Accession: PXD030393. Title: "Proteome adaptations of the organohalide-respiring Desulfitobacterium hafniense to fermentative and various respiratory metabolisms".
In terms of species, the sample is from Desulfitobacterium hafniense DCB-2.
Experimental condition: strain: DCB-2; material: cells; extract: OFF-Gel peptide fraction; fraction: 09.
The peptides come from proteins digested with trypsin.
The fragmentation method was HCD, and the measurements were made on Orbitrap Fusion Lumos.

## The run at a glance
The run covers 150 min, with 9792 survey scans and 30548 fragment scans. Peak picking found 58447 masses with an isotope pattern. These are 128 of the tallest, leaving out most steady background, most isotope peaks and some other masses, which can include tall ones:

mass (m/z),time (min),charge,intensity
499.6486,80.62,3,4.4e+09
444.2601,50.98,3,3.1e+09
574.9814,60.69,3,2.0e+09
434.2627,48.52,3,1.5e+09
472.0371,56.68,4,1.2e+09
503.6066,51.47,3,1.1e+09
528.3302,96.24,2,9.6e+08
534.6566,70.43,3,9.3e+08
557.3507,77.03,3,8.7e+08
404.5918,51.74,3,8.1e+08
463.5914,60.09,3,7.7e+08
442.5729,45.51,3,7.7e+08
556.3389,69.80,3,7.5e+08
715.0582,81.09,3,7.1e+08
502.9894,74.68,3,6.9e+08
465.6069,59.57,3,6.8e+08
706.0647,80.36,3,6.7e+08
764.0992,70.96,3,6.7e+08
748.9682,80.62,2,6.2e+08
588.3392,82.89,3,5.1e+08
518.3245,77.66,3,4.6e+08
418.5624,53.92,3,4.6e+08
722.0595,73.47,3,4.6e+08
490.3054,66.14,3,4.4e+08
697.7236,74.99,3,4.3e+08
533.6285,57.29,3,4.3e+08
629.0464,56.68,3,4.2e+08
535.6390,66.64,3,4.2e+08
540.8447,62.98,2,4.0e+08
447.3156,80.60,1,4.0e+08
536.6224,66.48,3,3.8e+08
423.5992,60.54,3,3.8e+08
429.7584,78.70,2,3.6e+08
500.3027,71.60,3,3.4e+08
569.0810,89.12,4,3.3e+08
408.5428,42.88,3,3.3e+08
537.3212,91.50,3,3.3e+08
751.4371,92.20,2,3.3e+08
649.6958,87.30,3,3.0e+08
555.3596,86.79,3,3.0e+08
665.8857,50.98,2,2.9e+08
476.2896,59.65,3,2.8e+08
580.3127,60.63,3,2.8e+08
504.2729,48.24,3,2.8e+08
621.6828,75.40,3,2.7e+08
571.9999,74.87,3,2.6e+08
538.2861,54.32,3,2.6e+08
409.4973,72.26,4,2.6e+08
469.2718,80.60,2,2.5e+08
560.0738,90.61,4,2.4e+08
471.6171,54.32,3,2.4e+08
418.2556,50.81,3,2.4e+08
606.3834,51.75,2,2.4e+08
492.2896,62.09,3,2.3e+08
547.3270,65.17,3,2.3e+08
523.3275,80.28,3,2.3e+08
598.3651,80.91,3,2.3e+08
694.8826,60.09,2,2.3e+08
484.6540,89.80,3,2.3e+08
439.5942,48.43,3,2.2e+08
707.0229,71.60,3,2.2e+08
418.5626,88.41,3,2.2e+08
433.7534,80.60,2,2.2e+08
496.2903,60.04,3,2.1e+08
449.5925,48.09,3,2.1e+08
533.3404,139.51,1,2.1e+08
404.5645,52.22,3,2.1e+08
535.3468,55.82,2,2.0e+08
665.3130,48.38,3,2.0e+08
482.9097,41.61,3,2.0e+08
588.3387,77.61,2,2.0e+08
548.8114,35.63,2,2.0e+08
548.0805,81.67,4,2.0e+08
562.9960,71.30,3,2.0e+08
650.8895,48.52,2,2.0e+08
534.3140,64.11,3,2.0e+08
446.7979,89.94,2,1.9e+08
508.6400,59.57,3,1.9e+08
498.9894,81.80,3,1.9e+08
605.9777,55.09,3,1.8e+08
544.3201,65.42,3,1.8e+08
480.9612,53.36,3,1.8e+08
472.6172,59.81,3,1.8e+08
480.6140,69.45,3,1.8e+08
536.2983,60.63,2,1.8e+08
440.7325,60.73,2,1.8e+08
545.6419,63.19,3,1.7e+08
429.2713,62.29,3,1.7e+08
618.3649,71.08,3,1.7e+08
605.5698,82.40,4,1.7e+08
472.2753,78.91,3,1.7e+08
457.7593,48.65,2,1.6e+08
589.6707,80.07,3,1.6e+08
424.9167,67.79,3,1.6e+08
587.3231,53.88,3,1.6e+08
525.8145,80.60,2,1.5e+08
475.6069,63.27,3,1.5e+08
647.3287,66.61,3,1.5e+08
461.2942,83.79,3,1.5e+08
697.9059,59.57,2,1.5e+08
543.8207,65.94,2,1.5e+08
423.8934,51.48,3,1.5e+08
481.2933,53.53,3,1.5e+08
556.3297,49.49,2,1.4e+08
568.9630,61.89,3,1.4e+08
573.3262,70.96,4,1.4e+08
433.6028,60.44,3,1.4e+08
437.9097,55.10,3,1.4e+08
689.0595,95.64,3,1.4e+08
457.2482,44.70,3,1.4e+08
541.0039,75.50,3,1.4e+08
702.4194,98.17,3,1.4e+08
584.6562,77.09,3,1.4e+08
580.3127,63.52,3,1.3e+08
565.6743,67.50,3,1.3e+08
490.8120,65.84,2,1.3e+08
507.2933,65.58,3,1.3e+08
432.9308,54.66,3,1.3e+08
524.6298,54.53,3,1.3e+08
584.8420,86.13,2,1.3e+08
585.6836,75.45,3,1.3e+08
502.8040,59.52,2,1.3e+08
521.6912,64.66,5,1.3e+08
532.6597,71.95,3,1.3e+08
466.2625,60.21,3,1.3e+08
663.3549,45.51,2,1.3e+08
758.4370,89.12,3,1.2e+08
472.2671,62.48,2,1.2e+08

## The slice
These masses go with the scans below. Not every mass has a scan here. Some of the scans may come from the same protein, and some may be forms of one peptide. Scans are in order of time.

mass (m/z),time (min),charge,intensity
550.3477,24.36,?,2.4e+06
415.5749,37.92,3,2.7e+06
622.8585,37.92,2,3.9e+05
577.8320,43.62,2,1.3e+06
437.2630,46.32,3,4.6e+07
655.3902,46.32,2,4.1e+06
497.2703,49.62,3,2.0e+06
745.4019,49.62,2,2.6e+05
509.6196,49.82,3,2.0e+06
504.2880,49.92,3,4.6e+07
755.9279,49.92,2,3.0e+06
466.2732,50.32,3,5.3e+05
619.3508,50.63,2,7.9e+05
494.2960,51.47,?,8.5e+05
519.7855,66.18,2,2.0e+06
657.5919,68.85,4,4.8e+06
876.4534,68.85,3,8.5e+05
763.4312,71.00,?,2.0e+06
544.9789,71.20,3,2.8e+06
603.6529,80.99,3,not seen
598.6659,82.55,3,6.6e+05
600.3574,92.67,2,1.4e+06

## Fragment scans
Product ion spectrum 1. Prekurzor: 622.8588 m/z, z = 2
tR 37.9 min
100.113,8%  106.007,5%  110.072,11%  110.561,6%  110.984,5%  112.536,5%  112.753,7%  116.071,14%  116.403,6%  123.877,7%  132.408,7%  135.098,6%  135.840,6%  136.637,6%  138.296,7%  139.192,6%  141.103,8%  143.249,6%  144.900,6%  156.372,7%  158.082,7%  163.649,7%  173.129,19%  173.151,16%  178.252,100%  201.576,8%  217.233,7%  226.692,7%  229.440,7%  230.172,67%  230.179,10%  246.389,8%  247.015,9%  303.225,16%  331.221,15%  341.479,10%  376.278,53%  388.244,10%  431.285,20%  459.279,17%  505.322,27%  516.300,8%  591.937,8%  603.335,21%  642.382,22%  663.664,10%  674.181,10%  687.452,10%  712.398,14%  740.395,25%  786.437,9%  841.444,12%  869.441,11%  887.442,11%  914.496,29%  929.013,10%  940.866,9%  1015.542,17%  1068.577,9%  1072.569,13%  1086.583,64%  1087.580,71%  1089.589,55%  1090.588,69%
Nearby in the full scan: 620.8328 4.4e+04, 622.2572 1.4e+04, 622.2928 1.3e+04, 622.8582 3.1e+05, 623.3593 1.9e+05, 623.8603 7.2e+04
Peptide candidates:
  (tmt)-TGAGSHEK(tmt) (99%)
Protein: Cytochrome c-type biogenesis protein CcsB (Dhaf_3357, B8G2M5)
Ions assigned:
  110.072 immonium H
  230.172 whole tag
  303.225 a1
  331.221 b1
  376.278 y1
  388.244 b2
  431.285 a3
  459.279 b3
  505.322 y2
  516.300 b4
  603.335 b5
  642.382 y3
  712.398 a6
  740.395 b6
  786.437 y5
  841.444 a7
  869.441 b7
  914.496 y7

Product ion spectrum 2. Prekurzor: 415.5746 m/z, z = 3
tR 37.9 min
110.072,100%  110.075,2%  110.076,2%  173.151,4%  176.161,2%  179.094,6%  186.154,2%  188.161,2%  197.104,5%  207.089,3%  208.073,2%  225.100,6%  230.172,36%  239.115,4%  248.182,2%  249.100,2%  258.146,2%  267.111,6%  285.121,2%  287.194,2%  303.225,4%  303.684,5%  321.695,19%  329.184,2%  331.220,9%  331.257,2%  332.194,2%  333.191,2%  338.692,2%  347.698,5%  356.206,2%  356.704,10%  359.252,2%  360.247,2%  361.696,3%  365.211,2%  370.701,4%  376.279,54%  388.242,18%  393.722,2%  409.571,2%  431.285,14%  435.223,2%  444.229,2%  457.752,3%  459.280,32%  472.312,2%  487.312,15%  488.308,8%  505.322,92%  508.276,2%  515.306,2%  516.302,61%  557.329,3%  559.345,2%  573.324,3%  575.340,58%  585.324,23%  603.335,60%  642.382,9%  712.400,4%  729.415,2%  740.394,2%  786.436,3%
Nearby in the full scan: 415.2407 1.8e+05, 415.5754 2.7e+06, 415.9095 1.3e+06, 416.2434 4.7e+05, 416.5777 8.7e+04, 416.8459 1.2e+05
The same neutral mass as scan 1, in a different charge state and at about the same time. The peaks in common include that scan's b3, b4, b5, b6, y1, y2, y3 and y5.
Peptide candidates:
  (tmt)-TGAGSHEK(tmt) (99%)
Protein: Cytochrome c-type biogenesis protein CcsB (Dhaf_3357, B8G2M5)
Ions assigned:
  110.072 immonium H
  197.104 internal SH-CO
  207.089 internal SH-H2O
  225.100 internal SH
  230.172 whole tag
  239.115 internal HE-CO
  249.100 internal HE-H2O
  267.111 internal HE
  303.225 a1
  321.695 y3++
  331.220 b1
  356.206 y4-H2O++
  359.252 y1-NH3
  360.247 a2
  361.696 b6-H2O++
  365.211 y4++
  370.701 b6++
  376.279 y1
  388.242 b2
  393.722 y5++
  409.571 precursor-H2O+++
  431.285 a3
  435.223 b7++
  457.752 y7++
  459.280 b3
  487.312 y2-H2O
  488.308 a4
  505.322 y2
  516.302 b4
  575.340 a5
  585.324 b5-H2O
  603.335 b5
  642.382 y3
  712.400 a6
  729.415 y4
  740.394 b6
  786.436 y5

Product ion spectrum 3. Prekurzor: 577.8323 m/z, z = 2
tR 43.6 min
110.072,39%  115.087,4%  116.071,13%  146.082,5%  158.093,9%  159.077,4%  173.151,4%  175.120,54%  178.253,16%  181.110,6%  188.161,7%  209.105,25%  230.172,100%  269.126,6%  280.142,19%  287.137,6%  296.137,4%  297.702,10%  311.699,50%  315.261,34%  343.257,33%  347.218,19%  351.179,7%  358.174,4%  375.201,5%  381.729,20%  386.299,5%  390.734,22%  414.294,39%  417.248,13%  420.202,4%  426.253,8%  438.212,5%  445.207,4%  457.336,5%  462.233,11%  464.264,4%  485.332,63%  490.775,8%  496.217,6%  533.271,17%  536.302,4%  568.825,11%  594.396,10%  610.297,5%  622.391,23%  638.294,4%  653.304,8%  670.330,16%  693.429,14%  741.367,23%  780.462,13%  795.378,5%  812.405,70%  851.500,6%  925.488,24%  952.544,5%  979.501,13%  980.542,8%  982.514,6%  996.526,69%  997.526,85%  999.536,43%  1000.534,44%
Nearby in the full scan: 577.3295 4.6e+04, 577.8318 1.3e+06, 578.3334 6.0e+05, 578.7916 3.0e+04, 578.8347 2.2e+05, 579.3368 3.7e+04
Peptide candidates:
  (tmt)-IAAHASAER (99%)
Protein: Methylated DNA-protein cysteine methyltransferase (Dhaf_2320, B8FTB7)
Ions assigned:
  110.072 immonium H
  158.093 y1-NH3
  159.077 internal AS
  175.120 y1
  181.110 internal AH-CO
  209.105 internal AH
  230.172 whole tag
  280.142 internal AAH
  287.137 y2-NH3
  296.137 internal HAS
  311.699 b4++
  315.261 a1
  343.257 b1
  347.218 b5++
  351.179 internal AAHA
  358.174 y3-NH3
  375.201 y3
  381.729 b6-H2O++
  386.299 a2
  390.734 b6++
  414.294 b2
  417.248 b7-H2O++
  426.253 b7++
  445.207 y4-NH3
  457.336 a3
  462.233 y4
  485.332 b3
  490.775 b8++
  533.271 y5
  568.825 precursor-H2O++
  594.396 a4
  622.391 b4
  653.304 y6-NH3
  670.330 y6
  693.429 b5
  741.367 y7
  780.462 b6
  795.378 y8-NH3
  812.405 y8
  851.500 b7
  952.544 a8
  980.542 b8

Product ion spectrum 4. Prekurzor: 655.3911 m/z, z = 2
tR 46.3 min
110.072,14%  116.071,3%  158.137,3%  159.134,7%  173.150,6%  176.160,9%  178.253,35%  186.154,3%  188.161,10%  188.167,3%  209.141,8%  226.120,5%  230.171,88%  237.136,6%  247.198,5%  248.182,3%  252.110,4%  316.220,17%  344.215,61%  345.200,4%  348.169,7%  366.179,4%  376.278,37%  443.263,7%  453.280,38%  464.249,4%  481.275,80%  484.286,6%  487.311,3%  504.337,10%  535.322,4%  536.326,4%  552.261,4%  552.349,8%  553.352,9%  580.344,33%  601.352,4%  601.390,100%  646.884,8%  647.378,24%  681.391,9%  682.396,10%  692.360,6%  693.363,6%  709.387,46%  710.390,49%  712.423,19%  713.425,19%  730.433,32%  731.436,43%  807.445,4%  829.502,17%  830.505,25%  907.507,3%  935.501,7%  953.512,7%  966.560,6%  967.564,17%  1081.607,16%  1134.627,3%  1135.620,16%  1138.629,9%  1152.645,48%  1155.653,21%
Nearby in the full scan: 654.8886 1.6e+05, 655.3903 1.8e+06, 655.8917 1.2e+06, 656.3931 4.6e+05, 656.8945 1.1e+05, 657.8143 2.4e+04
Peptide candidates:
  (tmt)-NHVEPQK(tmt) (99%)
Protein: Hydrogenase, Fe-only (Dhaf_4621, B8FXM1)
Ions assigned:
  110.072 immonium H
  209.141 internal HV-CO
  226.120 internal PQ
  230.171 whole tag
  237.136 internal HV
  316.220 a1
  344.215 b1
  348.169 internal HVE-H2O
  366.179 internal HVE
  376.278 y1
  453.280 a2
  464.249 b2-NH3
  481.275 b2
  487.311 y2-NH3
  504.337 y2
  552.349 a3
  580.344 b3
  601.390 y3
  681.391 a4
  692.360 b4-NH3
  709.387 b4
  712.423 y4-H2O
  730.433 y4
  829.502 y5
  966.560 y6

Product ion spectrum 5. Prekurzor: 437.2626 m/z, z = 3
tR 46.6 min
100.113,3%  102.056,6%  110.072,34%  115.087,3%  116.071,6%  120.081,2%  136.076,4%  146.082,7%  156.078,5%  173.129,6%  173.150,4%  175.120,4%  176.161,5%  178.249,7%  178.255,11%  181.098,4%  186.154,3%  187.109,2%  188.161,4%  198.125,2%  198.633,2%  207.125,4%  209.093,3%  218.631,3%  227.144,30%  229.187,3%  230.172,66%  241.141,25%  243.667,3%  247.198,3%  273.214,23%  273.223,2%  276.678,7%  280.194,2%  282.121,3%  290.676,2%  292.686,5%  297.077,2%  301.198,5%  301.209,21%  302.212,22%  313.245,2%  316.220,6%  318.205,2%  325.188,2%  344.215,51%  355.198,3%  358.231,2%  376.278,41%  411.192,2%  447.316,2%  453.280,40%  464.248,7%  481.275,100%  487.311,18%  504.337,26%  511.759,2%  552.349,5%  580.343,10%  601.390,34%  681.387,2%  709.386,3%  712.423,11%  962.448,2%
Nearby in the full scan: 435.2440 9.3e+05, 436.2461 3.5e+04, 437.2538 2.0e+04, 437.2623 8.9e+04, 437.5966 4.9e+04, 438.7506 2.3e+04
The same neutral mass as scan 4, in a different charge state and at about the same time. The peaks in common include scan 4's b1, b2, b3, b4, y1, y2 and y3.
Peptide candidates:
  (tmt)-NHVEPQK(tmt) (99%)
Protein: Hydrogenase, Fe-only (Dhaf_4621, B8FXM1)
Ions assigned:
  102.056 immonium E
  110.072 immonium H
  230.172 whole tag
  241.141 b2++
  290.676 b3++
  292.686 y3-NH3++
  301.198 y3++
  316.220 a1
  344.215 b1
  355.198 b4++
  376.278 y1
  453.280 a2
  464.248 b2-NH3
  481.275 b2
  487.311 y2-NH3
  504.337 y2
  552.349 a3
  580.343 b3
  601.390 y3
  681.387 a4
  709.386 b4
  712.423 y4-H2O

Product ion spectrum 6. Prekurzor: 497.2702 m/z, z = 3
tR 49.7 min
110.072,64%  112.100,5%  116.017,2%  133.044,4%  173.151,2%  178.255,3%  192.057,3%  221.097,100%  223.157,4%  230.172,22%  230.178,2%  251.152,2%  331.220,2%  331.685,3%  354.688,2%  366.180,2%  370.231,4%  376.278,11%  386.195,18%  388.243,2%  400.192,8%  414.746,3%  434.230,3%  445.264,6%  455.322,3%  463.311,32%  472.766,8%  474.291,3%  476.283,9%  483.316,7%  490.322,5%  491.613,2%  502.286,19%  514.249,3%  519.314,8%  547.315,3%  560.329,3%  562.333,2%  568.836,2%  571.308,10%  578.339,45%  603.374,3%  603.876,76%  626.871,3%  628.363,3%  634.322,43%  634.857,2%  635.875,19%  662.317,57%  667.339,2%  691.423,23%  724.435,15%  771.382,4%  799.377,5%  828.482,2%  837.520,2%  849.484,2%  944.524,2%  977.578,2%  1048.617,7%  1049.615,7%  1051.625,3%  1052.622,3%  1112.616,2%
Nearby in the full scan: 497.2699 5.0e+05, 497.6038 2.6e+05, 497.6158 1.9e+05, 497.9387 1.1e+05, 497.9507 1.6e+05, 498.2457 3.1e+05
Peptide candidates:
  (tmt)-TGGGC(cam)HLDSK(tmt) (99%)
Protein: Hydrogenase accessory protein HypB (Dhaf_4943, B8G0K0)
Ions assigned:
  110.072 immonium H
  133.044 immonium C(cam)
  223.157 y2-H2O++
  230.172 whole tag
  251.152 internal HL
  331.220 b1
  366.180 internal HLD
  370.231 b2-H2O
  376.278 y1
  388.243 b2
  400.192 b6++
  414.746 y5++
  445.264 b3
  463.311 y2
  474.291 a4
  502.286 b4
  514.249 b8++
  560.329 y3-H2O
  578.339 y3
  634.322 a5
  662.317 b5
  691.423 y4
  771.382 a6
  799.377 b6
  828.482 y5

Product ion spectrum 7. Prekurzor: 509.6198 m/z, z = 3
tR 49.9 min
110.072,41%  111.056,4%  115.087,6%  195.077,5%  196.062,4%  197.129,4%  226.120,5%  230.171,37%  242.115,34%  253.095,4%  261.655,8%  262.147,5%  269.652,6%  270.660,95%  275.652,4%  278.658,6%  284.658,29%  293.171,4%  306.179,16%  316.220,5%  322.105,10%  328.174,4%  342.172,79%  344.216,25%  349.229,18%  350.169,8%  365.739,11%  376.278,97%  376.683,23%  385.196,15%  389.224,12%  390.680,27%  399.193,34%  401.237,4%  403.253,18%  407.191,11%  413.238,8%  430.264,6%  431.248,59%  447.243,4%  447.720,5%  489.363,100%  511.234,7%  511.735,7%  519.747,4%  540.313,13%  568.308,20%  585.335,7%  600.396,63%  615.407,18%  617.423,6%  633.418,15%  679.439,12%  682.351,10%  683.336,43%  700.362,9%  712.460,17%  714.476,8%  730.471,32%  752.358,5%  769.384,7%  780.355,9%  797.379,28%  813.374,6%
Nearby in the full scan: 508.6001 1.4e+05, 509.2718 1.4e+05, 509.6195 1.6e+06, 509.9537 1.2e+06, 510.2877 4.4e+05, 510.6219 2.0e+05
Peptide candidates:
  (tmt)-NSHDNP(ox)QIK(tmt) (65%)
  none of these (35%)
Protein: Hydrogenase, Fe-only (Dhaf_4621, B8FXM1), if the peptide is right
Ions assigned:
  110.072 immonium H
  230.171 whole tag
  242.115 internal P(ox)Q
  253.095 internal HD
  275.652 b3-H2O++
  284.658 b3++
  316.220 a1
  342.172 b4++
  344.216 b1
  365.739 y4++
  376.278 y1
  390.680 b5-NH3++
  399.193 b5++
  403.253 a2
  413.238 b2-H2O
  431.248 b2
  489.363 y2
  511.234 b7-NH3++
  511.735 b7-NH3++ isotope
  519.747 b7++
  540.313 a3
  568.308 b3
  600.396 y3-NH3
  617.423 y3
  683.336 b4
  712.460 y4-H2O
  730.471 y4
  769.384 a5
  780.355 b5-NH3
  797.379 b5

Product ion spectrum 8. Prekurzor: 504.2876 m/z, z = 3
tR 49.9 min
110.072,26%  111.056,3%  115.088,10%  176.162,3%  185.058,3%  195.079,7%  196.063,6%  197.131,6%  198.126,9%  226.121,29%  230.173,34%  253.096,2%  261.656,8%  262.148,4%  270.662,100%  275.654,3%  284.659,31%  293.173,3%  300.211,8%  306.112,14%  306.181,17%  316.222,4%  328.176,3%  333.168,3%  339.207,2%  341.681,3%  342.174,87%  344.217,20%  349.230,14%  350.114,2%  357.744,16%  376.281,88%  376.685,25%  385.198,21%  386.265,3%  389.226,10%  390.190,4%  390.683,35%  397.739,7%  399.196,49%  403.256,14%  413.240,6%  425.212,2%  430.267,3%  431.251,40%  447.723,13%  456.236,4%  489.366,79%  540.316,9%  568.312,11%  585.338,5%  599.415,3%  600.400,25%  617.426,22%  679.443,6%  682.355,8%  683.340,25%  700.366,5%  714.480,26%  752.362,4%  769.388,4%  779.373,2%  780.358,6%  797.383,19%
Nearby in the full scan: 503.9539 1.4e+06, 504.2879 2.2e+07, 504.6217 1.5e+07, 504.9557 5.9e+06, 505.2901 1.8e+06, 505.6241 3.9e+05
Peptide candidates:
  (tmt)-NSHDNPQIK(tmt) (99%)
Protein: Hydrogenase, Fe-only (Dhaf_4621, B8FXM1)
Ions assigned:
  110.072 immonium H
  198.126 internal PQ-CO
  226.121 internal PQ
  230.173 whole tag
  253.096 internal HD
  275.654 b3-H2O++
  284.659 b3++
  316.222 a1
  333.168 b4-H2O++
  339.207 internal PQI
  342.174 b4++
  344.217 b1
  349.230 y4-NH3++
  357.744 y4++
  376.281 y1
  390.190 b5-H2O++
  390.683 b5-NH3++
  399.196 b5++
  403.256 a2
  413.240 b2-H2O
  431.251 b2
  447.723 b6++
  489.366 y2
  540.316 a3
  568.312 b3
  599.415 y3-H2O
  600.400 y3-NH3
  617.426 y3
  683.340 b4
  714.480 y4
  769.388 a5
  779.373 b5-H2O
  780.358 b5-NH3
  797.383 b5

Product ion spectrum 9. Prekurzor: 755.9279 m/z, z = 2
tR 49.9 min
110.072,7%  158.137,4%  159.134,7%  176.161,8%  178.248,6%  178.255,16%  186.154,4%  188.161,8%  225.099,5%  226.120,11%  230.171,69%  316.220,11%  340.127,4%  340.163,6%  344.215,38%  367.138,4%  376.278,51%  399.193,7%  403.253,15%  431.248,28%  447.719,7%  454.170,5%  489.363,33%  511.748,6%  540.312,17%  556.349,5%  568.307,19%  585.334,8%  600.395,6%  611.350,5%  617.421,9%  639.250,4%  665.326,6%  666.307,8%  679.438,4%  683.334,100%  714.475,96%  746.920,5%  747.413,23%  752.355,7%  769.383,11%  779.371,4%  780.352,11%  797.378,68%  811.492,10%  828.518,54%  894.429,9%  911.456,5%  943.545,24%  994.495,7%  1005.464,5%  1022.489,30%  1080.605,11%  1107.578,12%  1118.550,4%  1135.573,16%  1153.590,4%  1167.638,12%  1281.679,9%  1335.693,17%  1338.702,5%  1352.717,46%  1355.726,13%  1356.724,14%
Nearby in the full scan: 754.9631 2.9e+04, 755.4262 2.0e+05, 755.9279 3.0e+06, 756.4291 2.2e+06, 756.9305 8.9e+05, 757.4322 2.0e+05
Same neutral mass as scan 8, in a different charge state and at about the same time. Recurring here: that scan's b4, b5, b5++, b6++, y1, y2, y3 and y4.
Peptide candidates:
  (tmt)-NSHDNPQIK(tmt) (99%)
Protein: Hydrogenase, Fe-only (Dhaf_4621, B8FXM1)
Ions assigned:
  110.072 immonium H
  225.099 internal SH
  226.120 internal PQ
  230.171 whole tag
  316.220 a1
  340.127 internal SHD
  340.163 internal NPQ
  344.215 b1
  367.138 internal HDN
  376.278 y1
  399.193 b5++
  403.253 a2
  431.248 b2
  447.719 b6++
  454.170 internal SHDN
  489.363 y2
  511.748 b7++
  540.312 a3
  568.307 b3
  600.395 y3-NH3
  617.421 y3
  665.326 b4-H2O
  666.307 b4-NH3
  683.334 b4
  714.475 y4
  746.920 precursor-H2O++
  747.413 precursor-NH3++
  769.383 a5
  779.371 b5-H2O
  780.352 b5-NH3
  797.378 b5
  811.492 y5-NH3
  828.518 y5
  894.429 b6
  943.545 y6
  994.495 a7
  1005.464 b7-NH3
  1022.489 b7
  1080.605 y7
  1107.578 a8
  1118.550 b8-NH3
  1135.573 b8
  1167.638 y8

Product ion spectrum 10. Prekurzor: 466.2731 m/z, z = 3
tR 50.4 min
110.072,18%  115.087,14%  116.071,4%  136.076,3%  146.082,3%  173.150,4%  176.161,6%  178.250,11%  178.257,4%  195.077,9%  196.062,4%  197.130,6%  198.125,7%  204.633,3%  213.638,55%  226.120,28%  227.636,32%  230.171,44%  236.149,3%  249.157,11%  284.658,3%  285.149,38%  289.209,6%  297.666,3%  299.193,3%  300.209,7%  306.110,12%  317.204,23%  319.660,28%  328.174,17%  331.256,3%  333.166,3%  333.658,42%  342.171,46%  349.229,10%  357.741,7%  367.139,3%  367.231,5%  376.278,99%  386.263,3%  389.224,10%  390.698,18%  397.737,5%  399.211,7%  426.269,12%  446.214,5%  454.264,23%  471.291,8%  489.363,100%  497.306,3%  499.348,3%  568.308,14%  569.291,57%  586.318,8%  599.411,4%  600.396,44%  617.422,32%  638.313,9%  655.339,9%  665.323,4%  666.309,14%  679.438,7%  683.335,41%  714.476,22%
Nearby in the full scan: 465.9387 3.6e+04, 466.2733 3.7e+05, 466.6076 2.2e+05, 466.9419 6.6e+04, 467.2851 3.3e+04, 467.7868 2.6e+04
Against scan 8, this peptide measures about 114.04 Da lighter. Shared peaks include scan 8's y1, y2, y3, y4 and y4++. Shifted by that mass, divided by the ion's charge: that scan's b2 to 317.204 (b1 here), b3 to 454.264 (b2 here), b3++ to 227.636 (b2++ here), b4 to 569.291 (b3 here), b4++ to 285.149 (b3++ here).
Peptide candidates:
  (tmt)-SHDNPQIK(tmt) (99%)
Protein: Hydrogenase, Fe-only (Dhaf_4621, B8FXM1)
Ions assigned:
  110.072 immonium H
  198.125 internal PQ-CO
  226.120 internal PQ
  227.636 b2++
  230.171 whole tag
  285.149 b3++
  289.209 a1
  317.204 b1
  333.166 b4-H2O++
  333.658 b4-NH3++
  342.171 b4++
  349.229 y4-NH3++
  357.741 y4++
  367.139 internal HDN
  376.278 y1
  390.698 b5++
  426.269 a2
  446.214 b6-NH3++
  454.264 b2
  489.363 y2
  569.291 b3
  599.411 y3-H2O
  600.396 y3-NH3
  617.422 y3
  655.339 a4
  665.323 b4-H2O
  666.309 b4-NH3
  683.335 b4
  714.476 y4

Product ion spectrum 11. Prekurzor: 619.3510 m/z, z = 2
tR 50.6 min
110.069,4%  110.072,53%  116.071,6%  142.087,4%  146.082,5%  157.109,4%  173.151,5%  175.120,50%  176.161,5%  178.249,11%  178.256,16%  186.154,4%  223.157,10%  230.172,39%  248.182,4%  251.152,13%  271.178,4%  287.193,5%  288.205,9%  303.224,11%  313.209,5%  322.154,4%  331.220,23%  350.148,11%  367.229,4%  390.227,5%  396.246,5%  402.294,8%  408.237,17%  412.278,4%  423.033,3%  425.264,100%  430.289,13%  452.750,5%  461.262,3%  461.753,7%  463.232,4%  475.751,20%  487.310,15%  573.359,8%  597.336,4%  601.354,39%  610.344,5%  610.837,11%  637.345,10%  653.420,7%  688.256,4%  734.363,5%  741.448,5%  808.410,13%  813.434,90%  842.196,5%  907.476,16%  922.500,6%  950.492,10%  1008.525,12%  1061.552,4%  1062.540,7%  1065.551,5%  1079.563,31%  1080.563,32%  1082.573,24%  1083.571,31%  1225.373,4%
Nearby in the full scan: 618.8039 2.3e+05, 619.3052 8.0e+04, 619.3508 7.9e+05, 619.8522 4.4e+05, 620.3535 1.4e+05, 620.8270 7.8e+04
Peptide candidates: no reliable match

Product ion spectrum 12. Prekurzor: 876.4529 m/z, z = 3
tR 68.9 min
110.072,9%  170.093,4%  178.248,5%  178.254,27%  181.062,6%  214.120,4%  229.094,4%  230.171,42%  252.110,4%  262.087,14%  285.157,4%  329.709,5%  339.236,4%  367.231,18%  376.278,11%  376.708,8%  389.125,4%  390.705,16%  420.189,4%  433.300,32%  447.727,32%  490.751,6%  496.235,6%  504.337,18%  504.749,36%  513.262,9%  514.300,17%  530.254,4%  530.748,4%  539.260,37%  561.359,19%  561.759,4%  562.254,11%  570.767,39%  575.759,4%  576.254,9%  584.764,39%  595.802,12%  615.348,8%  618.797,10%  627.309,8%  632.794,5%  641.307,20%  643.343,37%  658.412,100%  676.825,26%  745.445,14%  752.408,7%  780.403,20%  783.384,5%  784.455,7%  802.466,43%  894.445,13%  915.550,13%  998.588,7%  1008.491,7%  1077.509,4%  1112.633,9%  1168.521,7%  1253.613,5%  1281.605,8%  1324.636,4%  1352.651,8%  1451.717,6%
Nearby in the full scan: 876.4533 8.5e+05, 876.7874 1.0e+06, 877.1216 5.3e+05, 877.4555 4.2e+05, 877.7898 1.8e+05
Peptide candidates:
  (tmt)-HFEHNNC(cam)LAVNM(ox)IGSPGAGK(tmt) (99%)
Protein: Hydrogenase accessory protein HypB (Dhaf_4943, B8G0K0)
Ions assigned:
  110.072 immonium H
  214.120 internal VN
  229.094 internal NN
  230.171 whole tag
  252.110 internal HN
  262.087 internal NM(ox)
  285.157 internal AVN
  329.709 y5++
  339.236 a1
  367.231 b1
  376.278 y1
  389.125 internal NNC(cam)
  390.705 b4++
  433.300 y2
  447.727 b5++
  496.235 b6-NH3++
  504.337 y3
  504.749 b6++
  514.300 b2
  561.359 y4
  575.759 b7-H2O++
  576.254 b7-NH3++
  584.764 b7++
  615.348 a3
  632.794 b8-NH3++
  641.307 b8++
  643.343 b3
  658.412 y5
  676.825 b9++
  745.445 y6
  752.408 a4
  780.403 b4
  783.384 b11++
  784.455 y7-H2O
  802.466 y7
  894.445 b5
  915.550 y8
  998.588 y9-CH4SO
  1008.491 b6
  1112.633 y10-CH4SO
  1168.521 b7
  1253.613 a8
  1281.605 b8
  1352.651 b9
  1451.717 b10

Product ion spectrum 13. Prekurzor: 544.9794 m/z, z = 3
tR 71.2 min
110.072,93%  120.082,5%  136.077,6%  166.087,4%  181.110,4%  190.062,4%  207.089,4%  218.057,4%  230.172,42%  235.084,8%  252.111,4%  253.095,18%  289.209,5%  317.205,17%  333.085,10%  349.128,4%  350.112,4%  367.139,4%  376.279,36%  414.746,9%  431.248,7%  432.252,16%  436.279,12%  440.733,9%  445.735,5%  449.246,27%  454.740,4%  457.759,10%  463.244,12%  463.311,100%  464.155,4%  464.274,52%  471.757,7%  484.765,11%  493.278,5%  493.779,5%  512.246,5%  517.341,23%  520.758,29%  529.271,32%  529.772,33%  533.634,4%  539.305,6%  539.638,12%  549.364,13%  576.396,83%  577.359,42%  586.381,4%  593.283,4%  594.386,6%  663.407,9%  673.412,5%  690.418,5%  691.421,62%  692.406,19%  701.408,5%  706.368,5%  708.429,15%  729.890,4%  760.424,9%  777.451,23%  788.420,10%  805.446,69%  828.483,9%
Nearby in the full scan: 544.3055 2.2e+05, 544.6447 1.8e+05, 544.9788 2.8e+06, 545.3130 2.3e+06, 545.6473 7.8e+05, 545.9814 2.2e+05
Peptide candidates:
  (tmt)-SFINNHDISK(tmt) (99%)
Protein: Transcriptional regulator, CdaR (Dhaf_2070, B8FRW9)
Ions assigned:
  110.072 immonium H
  120.082 immonium F
  230.172 whole tag
  252.111 internal NH
  253.095 internal HD
  289.209 a1
  317.205 b1
  367.139 internal NHD
  376.279 y1
  414.746 y5++
  436.279 a2
  463.244 b6-NH3++
  463.311 y2
  464.274 b2
  471.757 b6++
  520.758 b7-NH3++
  529.271 b7++
  529.772 b7++ isotope
  539.305 precursor-NH3+++
  549.364 a3
  576.396 y3
  577.359 b3
  673.412 y4-H2O
  691.421 y4
  777.451 a5
  788.420 b5-NH3
  805.446 b5
  828.483 y5

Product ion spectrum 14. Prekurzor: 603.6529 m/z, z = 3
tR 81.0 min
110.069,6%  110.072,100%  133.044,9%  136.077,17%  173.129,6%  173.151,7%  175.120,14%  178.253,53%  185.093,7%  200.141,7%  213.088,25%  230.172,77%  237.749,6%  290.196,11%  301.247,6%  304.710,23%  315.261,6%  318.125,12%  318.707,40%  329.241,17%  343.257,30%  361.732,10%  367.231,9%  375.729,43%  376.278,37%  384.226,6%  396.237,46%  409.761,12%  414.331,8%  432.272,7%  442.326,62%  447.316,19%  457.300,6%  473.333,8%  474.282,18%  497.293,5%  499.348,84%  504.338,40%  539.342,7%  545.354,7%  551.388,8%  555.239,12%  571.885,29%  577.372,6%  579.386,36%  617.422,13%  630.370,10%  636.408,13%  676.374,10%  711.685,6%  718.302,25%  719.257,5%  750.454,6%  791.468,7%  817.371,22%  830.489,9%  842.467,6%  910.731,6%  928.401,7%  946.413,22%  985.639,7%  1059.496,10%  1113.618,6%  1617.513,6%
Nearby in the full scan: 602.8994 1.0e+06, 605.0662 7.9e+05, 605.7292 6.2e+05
Peptide candidates:
  (tmt)-VLGHNLEVYGYC(cam)R (99%)
Protein: Ferric uptake regulator, Fur family (Dhaf_0045, B8FY09)
Ions assigned:
  110.072 immonium H
  133.044 immonium C(cam)
  136.077 immonium Y
  175.120 y1
  230.172 whole tag
  301.247 a1
  318.125 y2-NH3
  318.707 b4++
  329.241 b1
  375.729 b5++
  414.331 a2
  432.272 b6++
  442.326 b2
  499.348 b3
  555.239 y4
  636.408 b4
  718.302 y5
  750.454 b5
  817.371 y6
  928.401 y7-H2O
  946.413 y7
  1059.496 y8

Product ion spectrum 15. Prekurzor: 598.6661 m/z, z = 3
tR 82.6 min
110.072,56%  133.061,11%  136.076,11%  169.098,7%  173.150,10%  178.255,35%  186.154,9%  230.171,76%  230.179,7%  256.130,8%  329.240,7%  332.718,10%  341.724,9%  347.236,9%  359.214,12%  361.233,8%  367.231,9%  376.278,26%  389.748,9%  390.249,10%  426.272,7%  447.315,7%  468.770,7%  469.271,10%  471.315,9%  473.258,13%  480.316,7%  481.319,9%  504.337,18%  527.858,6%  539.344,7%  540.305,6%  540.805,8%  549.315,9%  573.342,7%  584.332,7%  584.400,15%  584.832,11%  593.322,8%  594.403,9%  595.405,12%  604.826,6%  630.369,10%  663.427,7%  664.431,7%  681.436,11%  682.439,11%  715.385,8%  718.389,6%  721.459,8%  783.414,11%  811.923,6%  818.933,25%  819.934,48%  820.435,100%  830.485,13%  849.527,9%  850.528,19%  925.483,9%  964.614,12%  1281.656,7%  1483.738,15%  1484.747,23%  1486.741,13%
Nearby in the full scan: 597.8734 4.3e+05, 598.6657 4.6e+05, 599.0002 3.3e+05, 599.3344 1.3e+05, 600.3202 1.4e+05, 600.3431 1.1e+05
Peptide candidates: none found

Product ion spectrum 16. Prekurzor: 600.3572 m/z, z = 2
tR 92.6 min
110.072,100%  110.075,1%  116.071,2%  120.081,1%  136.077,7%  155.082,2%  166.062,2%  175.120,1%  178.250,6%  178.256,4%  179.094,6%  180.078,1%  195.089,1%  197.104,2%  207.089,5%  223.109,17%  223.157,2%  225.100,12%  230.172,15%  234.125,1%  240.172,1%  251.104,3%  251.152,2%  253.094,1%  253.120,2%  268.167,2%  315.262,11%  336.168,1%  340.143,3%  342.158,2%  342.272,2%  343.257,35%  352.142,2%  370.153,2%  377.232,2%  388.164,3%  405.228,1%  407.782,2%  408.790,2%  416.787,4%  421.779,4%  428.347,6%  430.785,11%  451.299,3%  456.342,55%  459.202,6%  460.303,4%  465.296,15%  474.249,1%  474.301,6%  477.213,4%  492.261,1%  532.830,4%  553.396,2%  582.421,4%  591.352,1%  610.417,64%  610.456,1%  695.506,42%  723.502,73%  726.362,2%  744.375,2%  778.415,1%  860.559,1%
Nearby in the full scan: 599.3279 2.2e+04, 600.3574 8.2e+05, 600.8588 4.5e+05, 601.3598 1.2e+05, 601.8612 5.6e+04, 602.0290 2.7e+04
Peptide candidates:
  (tmt)-LLPGLHSYA (98%)
Protein: Cytochrome c-type biogenesis protein CcsB (Dhaf_3357, B8G2M5)
Ions assigned:
  110.072 immonium H
  136.077 immonium Y
  155.082 internal PG
  197.104 internal HS-CO
  207.089 internal HS-H2O
  223.109 internal SY-CO
  223.157 internal LH-CO
  225.100 internal HS
  230.172 whole tag
  251.104 internal SY
  251.152 internal LH
  253.120 y2
  268.167 internal LPG
  315.262 a1
  343.257 b1
  370.153 internal HSY-H2O
  388.164 internal HSY
  405.228 internal PGLH
  421.779 b6-H2O++
  428.347 a2
  430.785 b6++
  456.342 b2
  459.202 y4-H2O
  465.296 b7-H2O++
  474.301 b7++
  477.213 y4
  492.261 internal PGLHS
  553.396 b3
  582.421 a4
  591.352 precursor-H2O++
  610.417 b4
  695.506 a5
  723.502 b5
  726.362 y7-H2O
  744.375 y7
  860.559 b6

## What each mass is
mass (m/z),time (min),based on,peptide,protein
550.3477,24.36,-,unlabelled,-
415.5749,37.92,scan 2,(tmt)-TGAGSHEK(tmt),Cytochrome c-type biogenesis protein CcsB (B8G2M5)
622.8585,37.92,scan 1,(tmt)-TGAGSHEK(tmt),Cytochrome c-type biogenesis protein CcsB (B8G2M5)
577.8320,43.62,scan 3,(tmt)-IAAHASAER,Methylated DNA-protein cysteine methyltransferase (B8FTB7)
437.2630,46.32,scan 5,(tmt)-NHVEPQK(tmt),"Hydrogenase, Fe-only (B8FXM1)"
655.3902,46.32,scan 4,(tmt)-NHVEPQK(tmt),"Hydrogenase, Fe-only (B8FXM1)"
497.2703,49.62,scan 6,(tmt)-TGGGC(cam)HLDSK(tmt),Hydrogenase accessory protein HypB (B8G0K0)
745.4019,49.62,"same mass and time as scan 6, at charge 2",(tmt)-TGGGC(cam)HLDSK(tmt),Hydrogenase accessory protein HypB (B8G0K0)
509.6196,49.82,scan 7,(tmt)-NSHDNP(ox)QIK(tmt) (uncertain),"Hydrogenase, Fe-only (B8FXM1), if the peptide is right"
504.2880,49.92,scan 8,(tmt)-NSHDNPQIK(tmt),"Hydrogenase, Fe-only (B8FXM1)"
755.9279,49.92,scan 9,(tmt)-NSHDNPQIK(tmt),"Hydrogenase, Fe-only (B8FXM1)"
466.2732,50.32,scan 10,(tmt)-SHDNPQIK(tmt),"Hydrogenase, Fe-only (B8FXM1)"
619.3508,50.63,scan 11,unlabelled,-
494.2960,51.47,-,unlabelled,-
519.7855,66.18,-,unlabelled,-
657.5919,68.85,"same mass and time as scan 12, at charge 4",(tmt)-HFEHNNC(cam)LAVNM(ox)IGSPGAGK(tmt),Hydrogenase accessory protein HypB (B8G0K0)
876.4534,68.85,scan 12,(tmt)-HFEHNNC(cam)LAVNM(ox)IGSPGAGK(tmt),Hydrogenase accessory protein HypB (B8G0K0)
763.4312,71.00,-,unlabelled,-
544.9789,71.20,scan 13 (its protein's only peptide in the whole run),(tmt)-SFINNHDISK(tmt),"Transcriptional regulator, CdaR (B8FRW9) (rests on one peptide)"
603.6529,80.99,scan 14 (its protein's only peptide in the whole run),(tmt)-VLGHNLEVYGYC(cam)R,"Ferric uptake regulator, Fur family (B8FY09) (rests on one peptide)"
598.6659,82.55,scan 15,unlabelled,-
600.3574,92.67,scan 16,(tmt)-LLPGLHSYA,Cytochrome c-type biogenesis protein CcsB (B8G2M5)

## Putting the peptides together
- Scans 1, 2 and 16: 2 peptides of Cytochrome c-type biogenesis protein CcsB (Dhaf_3357, B8G2M5). These scans cover residues 165-172 and 276-284 of its 284 residues.
- Scans 4, 5, 8, 9 and 10: 3 peptides of Hydrogenase, Fe-only (Dhaf_4621, B8FXM1). These scans cover residues 267-273 and 477-485 of its 527 residues. Scan 7 may belong here too.
- Scans 6 and 12: 2 peptides of Hydrogenase accessory protein HypB (Dhaf_4943, B8G0K0). These scans cover residues 27-46 and 91-100 of its 225 residues.